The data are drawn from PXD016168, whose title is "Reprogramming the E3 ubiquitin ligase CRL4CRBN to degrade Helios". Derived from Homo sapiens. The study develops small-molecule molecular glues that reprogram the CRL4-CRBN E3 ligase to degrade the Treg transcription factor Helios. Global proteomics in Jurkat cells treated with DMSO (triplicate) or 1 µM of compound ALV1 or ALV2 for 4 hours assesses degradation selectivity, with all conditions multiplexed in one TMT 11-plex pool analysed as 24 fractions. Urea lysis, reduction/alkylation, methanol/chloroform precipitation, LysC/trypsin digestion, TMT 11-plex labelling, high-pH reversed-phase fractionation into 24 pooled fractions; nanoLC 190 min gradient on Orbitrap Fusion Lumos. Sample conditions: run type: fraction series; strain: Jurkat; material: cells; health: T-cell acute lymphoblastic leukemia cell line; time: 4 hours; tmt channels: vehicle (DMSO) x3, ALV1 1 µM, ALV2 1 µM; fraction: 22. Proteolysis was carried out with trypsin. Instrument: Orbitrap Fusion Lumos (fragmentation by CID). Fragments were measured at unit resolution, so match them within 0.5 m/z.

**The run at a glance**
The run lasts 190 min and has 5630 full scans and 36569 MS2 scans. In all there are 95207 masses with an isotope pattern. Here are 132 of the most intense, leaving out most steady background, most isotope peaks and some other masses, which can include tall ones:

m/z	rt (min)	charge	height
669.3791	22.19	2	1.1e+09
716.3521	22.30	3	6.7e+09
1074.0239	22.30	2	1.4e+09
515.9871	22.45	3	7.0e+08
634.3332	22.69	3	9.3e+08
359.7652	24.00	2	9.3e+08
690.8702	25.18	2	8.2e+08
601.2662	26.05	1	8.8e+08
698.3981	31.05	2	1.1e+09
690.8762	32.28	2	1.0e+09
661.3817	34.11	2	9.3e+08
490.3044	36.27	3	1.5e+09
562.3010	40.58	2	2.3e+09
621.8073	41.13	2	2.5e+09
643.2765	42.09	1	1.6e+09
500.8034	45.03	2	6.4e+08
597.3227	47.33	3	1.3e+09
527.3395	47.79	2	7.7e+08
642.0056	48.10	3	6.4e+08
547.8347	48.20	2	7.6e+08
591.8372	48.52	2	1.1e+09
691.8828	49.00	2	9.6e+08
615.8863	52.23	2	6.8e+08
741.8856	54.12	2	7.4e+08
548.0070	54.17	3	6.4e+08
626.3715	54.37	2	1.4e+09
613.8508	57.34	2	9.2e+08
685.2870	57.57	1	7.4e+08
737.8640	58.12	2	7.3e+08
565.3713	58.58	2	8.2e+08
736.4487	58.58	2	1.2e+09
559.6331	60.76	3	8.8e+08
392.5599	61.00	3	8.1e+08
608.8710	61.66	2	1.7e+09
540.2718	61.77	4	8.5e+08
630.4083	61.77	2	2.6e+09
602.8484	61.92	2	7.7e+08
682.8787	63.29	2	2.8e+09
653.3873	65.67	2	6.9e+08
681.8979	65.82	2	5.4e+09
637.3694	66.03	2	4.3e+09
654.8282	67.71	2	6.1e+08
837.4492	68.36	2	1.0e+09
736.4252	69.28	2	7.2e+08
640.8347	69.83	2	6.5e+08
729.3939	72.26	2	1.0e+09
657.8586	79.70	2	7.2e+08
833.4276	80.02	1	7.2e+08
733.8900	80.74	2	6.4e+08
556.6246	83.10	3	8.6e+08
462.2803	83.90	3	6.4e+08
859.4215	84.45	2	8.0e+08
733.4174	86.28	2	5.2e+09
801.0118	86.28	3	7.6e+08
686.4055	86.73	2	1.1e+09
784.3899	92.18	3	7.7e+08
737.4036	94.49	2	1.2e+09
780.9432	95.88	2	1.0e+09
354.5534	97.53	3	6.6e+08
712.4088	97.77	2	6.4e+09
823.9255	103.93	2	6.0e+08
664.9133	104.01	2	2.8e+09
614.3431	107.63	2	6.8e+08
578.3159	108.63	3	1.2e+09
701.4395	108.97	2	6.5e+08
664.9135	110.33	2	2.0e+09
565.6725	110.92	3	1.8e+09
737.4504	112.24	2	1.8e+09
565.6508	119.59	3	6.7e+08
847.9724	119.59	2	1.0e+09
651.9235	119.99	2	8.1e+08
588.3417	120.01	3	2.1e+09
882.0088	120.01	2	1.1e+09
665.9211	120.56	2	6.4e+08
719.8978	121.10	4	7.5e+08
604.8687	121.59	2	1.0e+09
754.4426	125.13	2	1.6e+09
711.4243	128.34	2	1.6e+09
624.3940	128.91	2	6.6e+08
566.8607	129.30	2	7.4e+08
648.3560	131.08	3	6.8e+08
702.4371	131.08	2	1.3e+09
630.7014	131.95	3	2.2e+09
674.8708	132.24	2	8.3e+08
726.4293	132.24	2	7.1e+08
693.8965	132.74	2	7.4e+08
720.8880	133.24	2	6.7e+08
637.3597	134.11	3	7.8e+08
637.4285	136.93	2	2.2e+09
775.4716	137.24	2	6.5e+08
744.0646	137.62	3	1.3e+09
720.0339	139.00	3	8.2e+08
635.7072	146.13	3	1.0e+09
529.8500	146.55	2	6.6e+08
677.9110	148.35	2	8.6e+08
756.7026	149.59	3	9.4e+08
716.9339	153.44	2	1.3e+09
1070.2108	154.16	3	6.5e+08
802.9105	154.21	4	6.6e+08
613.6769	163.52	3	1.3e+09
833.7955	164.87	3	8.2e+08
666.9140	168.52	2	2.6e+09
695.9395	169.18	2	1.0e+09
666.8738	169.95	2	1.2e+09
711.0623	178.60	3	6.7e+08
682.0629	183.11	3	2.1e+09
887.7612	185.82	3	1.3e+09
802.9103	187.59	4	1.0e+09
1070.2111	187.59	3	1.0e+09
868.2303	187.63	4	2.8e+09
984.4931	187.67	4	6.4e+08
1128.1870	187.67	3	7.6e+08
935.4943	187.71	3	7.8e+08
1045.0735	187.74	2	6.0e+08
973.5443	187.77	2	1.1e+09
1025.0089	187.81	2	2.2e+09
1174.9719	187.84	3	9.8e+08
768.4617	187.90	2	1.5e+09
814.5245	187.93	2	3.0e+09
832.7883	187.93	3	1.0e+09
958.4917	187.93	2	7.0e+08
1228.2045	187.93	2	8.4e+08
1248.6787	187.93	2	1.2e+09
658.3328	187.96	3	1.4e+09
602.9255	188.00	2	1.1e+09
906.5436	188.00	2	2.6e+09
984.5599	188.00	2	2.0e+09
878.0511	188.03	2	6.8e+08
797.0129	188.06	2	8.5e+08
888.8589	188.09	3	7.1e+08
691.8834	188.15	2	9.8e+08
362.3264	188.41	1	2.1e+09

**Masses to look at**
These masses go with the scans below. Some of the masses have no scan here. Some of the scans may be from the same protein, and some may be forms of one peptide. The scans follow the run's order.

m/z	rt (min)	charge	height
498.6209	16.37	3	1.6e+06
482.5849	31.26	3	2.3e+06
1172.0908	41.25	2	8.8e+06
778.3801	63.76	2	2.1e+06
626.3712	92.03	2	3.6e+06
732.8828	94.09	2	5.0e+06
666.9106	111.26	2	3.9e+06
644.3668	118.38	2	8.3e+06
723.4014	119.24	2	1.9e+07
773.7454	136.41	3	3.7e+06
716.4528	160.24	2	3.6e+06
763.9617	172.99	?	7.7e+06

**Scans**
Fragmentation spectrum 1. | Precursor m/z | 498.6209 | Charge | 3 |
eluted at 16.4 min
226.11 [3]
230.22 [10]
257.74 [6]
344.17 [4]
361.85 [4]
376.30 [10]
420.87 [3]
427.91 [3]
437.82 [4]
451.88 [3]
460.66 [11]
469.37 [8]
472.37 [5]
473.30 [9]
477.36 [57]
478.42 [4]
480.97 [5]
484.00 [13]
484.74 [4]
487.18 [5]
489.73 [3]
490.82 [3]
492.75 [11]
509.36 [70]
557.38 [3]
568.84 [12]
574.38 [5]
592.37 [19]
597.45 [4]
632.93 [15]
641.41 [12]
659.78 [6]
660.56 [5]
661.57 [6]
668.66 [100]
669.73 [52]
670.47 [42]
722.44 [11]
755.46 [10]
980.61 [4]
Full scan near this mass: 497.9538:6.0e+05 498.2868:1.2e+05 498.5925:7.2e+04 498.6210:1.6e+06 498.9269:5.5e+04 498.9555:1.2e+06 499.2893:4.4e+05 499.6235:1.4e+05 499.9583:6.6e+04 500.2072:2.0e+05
Candidate: (tmt)-AGRPQYDTK(tmt)
Estimated probability: 0.99
Protein: U5 small nuclear ribonucleoprotein 200 kDa helicase (SNRNP200, O75643)
Peaks accounted for:
mz,ion
509.36,b7^2
477.36,y2
592.37,y3
568.84,y7^2
722.44,b5-NH3
492.75,precursor-H2O^3
755.46,y4
376.30,y1
257.74,b3^2
574.38,y3-H2O
597.45,y8^2
980.61,y6
478.42,y2 M+1
490.82,y6^2
451.88,b6^2

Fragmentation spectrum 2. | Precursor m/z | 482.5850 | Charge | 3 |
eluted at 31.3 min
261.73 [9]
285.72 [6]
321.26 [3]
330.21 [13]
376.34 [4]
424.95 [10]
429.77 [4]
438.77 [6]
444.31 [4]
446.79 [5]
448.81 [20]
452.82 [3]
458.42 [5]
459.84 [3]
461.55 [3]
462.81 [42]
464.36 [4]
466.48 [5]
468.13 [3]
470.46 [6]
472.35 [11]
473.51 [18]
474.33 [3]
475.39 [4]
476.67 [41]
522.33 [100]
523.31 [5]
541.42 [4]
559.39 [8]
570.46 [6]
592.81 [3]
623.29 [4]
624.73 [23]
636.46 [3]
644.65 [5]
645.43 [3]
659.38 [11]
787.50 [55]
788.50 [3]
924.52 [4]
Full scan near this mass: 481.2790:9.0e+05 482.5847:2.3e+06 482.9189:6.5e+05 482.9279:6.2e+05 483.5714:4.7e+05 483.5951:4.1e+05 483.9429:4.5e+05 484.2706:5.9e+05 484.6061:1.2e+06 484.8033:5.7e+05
Candidate: (tmt)-IESPMHPYSR
Estimated probability: 0.99
Protein: ATP-dependent zinc metalloprotease YME1L1 (YME1L1, Q96TA2)
Peaks accounted for:
mz,ion
522.33,y4
787.50,b5
462.81,b6^2
476.67,precursor-H2O^3
330.21,y5^2
472.35,b2
659.38,y5
261.73,y4^2
559.39,b3
523.31,y4 M+1
541.42,b3-H2O
924.52,b6
788.50,b5 M+1
636.46,b9^2
592.81,b8^2

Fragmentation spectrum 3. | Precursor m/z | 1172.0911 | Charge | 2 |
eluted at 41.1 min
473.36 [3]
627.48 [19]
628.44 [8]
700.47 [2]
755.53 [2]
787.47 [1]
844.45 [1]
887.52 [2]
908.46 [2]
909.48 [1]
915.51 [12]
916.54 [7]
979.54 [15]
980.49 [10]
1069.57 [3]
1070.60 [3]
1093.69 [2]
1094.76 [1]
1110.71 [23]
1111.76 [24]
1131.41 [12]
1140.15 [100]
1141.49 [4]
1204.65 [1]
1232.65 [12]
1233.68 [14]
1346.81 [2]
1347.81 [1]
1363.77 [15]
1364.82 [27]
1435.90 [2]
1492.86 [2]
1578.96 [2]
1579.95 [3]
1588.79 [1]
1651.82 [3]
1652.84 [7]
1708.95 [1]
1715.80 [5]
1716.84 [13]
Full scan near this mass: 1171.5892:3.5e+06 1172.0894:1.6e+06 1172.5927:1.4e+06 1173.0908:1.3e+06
Candidate: unknown

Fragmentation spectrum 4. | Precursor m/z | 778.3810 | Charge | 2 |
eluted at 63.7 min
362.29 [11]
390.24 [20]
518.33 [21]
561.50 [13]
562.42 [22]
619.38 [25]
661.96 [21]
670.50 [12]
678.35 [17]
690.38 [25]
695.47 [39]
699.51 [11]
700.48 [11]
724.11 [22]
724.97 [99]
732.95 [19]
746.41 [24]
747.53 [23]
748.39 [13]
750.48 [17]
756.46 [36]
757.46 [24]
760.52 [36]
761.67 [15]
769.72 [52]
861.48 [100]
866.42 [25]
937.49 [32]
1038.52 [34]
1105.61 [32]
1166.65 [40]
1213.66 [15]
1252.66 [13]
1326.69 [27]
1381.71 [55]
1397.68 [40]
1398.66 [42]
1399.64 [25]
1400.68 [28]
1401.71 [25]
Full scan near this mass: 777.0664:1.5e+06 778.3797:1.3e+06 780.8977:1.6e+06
Candidate: (tmt)-C(cam)QTAGNPFFER
Estimated probability: 0.99
Protein: Dolichol kinase (DOLK, Q9UPQ8)
Peaks accounted for:
mz,ion
861.48,b6
1381.71,b10
769.72,precursor-H2O^2
1166.65,y10
695.47,y5
1038.52,y9
1105.61,b8
937.49,y8
619.38,b3
866.42,y7
690.38,b4
518.33,b2
390.24,b1
678.35,y5-NH3
1252.66,b9
362.29,a1

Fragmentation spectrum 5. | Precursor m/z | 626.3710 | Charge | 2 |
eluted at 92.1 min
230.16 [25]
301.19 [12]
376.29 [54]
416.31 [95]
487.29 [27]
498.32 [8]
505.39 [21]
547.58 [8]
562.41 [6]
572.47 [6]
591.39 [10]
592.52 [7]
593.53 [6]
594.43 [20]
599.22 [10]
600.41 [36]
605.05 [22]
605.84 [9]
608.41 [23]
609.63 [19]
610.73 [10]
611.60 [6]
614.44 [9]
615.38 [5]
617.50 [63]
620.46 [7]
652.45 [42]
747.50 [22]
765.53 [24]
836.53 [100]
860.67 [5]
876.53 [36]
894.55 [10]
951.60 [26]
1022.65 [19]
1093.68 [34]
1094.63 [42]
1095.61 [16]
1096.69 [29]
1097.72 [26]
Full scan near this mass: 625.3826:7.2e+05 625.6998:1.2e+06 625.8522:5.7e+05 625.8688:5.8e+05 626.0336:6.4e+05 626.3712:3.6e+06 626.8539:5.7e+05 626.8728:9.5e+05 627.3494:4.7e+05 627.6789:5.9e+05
Candidate: (tmt)-ADALFEK(tmt)
Estimated probability: 0.99
Protein: AF4/FMR2 family member 2 (AFF2, P51816)
Peaks accounted for:
mz,ion
836.53,y5
416.31,b2
617.50,precursor-H2O^2
376.29,y1
652.45,y3
876.53,b6
600.41,b4
487.29,b3
951.60,y6
765.53,y4
747.50,b5
505.39,y2
301.19,b1
572.47,a4

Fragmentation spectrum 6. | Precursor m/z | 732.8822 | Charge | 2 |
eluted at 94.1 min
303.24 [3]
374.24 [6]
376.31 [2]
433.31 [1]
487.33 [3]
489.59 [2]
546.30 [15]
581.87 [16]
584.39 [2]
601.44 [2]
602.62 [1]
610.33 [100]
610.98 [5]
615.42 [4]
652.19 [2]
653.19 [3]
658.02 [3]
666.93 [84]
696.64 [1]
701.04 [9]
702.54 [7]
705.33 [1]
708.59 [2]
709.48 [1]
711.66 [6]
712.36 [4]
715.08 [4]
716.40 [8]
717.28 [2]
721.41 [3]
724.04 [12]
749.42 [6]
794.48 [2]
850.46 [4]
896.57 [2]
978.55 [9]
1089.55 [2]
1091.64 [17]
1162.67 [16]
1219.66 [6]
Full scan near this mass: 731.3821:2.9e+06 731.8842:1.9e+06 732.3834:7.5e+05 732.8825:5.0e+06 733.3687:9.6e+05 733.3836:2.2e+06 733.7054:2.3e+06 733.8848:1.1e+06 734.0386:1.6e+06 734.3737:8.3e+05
Candidate: (tmt)-SVM(ox)DATQIAGLN
Estimated probability: 0.99
Protein: Heat shock 70 kDa protein 4 (HSPA4, P34932)
Peaks accounted for:
mz,ion
1091.64,b8
1162.67,b9
546.30,b3-NH3
724.04,precursor-H2O^2
978.55,b7
716.40,y7
374.24,y4
749.42,b5
1219.66,b10
850.46,b6
615.42,y6
487.33,y5
303.24,y3
721.41,a5
717.28,y7 M+1

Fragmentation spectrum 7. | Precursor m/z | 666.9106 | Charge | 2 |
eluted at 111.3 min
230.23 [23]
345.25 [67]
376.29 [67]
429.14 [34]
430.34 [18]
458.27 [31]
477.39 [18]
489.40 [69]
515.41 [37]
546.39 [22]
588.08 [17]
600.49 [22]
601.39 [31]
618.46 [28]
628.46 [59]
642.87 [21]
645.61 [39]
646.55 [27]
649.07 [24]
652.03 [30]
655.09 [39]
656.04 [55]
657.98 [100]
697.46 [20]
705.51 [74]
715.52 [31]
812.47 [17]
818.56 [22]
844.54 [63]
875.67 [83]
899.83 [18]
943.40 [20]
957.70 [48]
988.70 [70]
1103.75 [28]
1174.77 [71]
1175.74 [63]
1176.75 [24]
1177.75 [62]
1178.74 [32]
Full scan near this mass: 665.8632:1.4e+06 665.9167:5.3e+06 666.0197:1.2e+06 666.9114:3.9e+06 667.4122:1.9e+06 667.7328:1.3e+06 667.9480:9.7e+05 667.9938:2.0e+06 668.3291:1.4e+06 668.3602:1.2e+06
Candidate: (tmt)-DLGLSELK(tmt)
Estimated probability: 0.99
Protein: ATP-dependent zinc metalloprotease YME1L1 (YME1L1, Q96TA2)
Peaks accounted for:
mz,ion
657.98,precursor-H2O^2
875.67,y6
705.51,y4
988.70,y7
489.40,y2
345.25,b1
376.29,y1
844.54,b6
628.46,b4
957.70,b7
515.41,b3
458.27,b2
715.52,b5
618.46,y3
600.49,y3-H2O or a4
818.56,y5
697.46,b5-H2O

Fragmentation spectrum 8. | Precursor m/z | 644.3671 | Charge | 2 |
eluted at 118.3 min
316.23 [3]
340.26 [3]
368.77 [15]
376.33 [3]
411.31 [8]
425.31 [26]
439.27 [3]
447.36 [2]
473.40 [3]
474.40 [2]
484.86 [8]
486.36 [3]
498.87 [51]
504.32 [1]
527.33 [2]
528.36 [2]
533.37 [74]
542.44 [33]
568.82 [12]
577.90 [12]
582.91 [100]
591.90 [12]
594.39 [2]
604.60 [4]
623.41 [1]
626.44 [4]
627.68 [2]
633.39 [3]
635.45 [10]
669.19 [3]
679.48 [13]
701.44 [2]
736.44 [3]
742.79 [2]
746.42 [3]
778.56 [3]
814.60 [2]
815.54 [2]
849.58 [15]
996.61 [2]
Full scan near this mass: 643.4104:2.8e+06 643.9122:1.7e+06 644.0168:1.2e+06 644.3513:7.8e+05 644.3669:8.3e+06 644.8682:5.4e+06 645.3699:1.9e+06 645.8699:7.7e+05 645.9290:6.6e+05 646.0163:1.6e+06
Candidate: (tmt)-VNVHGIFSVS
Estimated probability: 0.98
Protein: Heat shock 70 kDa protein 4 (HSPA4, P34932)
Peaks accounted for:
mz,ion
582.91,b9-H2O^2
533.37,b8-H2O^2
498.87,b7^2
542.44,b3
425.31,b2-H2O
849.58,b6
368.77,b5^2
679.48,b4
591.90,b9^2
635.45,precursor-H2O^2
439.27,y4
736.44,b5
746.42,y7
996.61,b7

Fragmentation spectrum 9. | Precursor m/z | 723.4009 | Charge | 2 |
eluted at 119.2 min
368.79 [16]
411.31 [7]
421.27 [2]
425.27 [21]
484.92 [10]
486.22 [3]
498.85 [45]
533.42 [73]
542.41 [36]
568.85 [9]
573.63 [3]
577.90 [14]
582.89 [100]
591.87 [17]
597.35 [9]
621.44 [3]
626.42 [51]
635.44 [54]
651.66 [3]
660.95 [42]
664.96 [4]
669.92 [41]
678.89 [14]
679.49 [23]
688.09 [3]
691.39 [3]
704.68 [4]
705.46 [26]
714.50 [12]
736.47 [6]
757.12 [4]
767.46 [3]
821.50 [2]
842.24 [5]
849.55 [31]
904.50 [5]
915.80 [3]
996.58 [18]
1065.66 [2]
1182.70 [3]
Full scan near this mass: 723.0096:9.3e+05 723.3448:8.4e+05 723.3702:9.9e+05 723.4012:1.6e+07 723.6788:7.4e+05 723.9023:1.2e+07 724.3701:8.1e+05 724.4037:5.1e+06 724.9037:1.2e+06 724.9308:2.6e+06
Against scan 8, the neutral mass is about 158.07 Da heavier. Shared peaks include scan 8's b3, b4, b5, b6, b7, b7^2 and b9^2. Shifted by that mass: that scan's y4 to 597.35 (y6 here), y7 to 904.50 (y9 here).
Candidate: (tmt)-VNVHGIFSVSSA
Estimated probability: 0.99
Protein: Heat shock 70 kDa protein 4 (HSPA4, P34932)
Peaks accounted for:
mz,ion
635.44,b10^2
498.85,b7^2
542.41,b3
849.55,b6
679.49,b4
425.27,b2-H2O
996.58,b7
591.87,b9^2
678.89,b11^2
714.50,precursor-H2O^2
597.35,y6
736.47,b5
904.50,y9
767.46,y8
1182.70,b9
821.50,a6
1065.66,b8-H2O

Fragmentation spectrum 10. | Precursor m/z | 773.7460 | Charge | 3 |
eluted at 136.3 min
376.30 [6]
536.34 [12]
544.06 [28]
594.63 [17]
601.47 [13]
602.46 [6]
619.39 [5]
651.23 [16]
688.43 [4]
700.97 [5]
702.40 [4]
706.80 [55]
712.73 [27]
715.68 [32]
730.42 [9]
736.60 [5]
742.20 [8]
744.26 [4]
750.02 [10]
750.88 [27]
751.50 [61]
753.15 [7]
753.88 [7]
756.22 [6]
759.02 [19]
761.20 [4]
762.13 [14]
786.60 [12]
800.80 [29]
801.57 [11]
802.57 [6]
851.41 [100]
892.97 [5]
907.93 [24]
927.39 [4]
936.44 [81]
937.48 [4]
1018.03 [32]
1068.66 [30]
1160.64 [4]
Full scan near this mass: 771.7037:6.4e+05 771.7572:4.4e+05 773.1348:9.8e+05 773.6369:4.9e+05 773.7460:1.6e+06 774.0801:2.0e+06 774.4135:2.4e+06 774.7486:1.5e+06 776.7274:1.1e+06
Candidate: LATYGITVAELTGDHQLC(cam)K(tmt)
Estimated probability: 0.99
Protein: U5 small nuclear ribonucleoprotein 200 kDa helicase (SNRNP200, O75643)
Peaks accounted for:
mz,ion
851.41,y13^2
936.44,y15^2
715.68,y10^2
1018.03,y16^2
800.80,y12^2
544.06,y7^2
750.88,y11^2
712.73,y17^3
907.93,y14^2
594.63,y8^2
651.23,y9^2
601.47,b6-H2O
536.34,y2
602.46,b6-H2O M+1
376.30,y1
619.39,b6
702.40,b7-H2O

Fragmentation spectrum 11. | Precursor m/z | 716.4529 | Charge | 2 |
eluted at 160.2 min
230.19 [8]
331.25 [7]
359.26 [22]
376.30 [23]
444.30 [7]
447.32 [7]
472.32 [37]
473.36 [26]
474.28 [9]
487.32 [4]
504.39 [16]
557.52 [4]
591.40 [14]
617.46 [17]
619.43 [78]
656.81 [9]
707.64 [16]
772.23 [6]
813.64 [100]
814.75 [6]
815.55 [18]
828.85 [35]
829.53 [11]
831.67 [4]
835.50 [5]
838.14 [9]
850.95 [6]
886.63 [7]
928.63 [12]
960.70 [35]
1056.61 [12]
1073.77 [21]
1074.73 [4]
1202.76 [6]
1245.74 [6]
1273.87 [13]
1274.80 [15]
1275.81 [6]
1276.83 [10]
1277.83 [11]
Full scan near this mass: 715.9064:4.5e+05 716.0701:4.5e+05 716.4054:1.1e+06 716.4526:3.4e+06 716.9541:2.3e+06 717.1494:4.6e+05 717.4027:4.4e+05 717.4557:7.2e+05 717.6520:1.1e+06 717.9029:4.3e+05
Candidate: (tmt)-ELFPVLQK(tmt)
Estimated probability: 0.99
Protein: Integrator complex assembly factor BRAT1 (BRAT1, Q6PJG6)
Peaks accounted for:
mz,ion
813.64,y5
619.43,b3
472.32,b2
960.70,y6
376.30,y1
359.26,b1
1073.77,y7
815.55,b5
617.46,y3
504.39,y2
707.64,precursor-H2O^2
591.40,a3
1056.61,b7
928.63,b6
444.30,a2
331.25,a1
814.75,y5 M+1
1074.73,y7 M+1
487.32,y2-NH3

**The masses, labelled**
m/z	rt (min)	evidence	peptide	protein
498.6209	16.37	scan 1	(tmt)-AGRPQYDTK(tmt)	SNRNP200
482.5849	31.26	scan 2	(tmt)-IESPMHPYSR	YME1L1
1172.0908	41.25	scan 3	unlabelled	-
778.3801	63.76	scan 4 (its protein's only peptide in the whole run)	(tmt)-C(cam)QTAGNPFFER	DOLK (rests on one peptide)
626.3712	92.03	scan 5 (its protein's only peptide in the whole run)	(tmt)-ADALFEK(tmt)	AFF2 (rests on one peptide)
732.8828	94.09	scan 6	(tmt)-SVM(ox)DATQIAGLN	HSPA4
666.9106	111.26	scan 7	(tmt)-DLGLSELK(tmt)	YME1L1
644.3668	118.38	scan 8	(tmt)-VNVHGIFSVS	HSPA4
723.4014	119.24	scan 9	(tmt)-VNVHGIFSVSSA	HSPA4
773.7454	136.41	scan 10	LATYGITVAELTGDHQLC(cam)K(tmt)	SNRNP200
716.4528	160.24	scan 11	(tmt)-ELFPVLQK(tmt)	BRAT1
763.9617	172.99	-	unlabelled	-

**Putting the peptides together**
- Scans 1 and 10: 2 peptides of U5 small nuclear ribonucleoprotein 200 kDa helicase (SNRNP200, O75643). These scans cover residues 559-577 and 856-864 of its 2136 residues.
- Scans 2 and 7: 2 peptides of ATP-dependent zinc metalloprotease YME1L1 (YME1L1, Q96TA2). These scans cover residues 120-127 and 448-457 of its 773 residues.
- Scans 6, 8 and 9: 3 peptides of Heat shock 70 kDa protein 4 (HSPA4, P34932). These scans cover residues 155-166 and 484-495 of its 840 residues.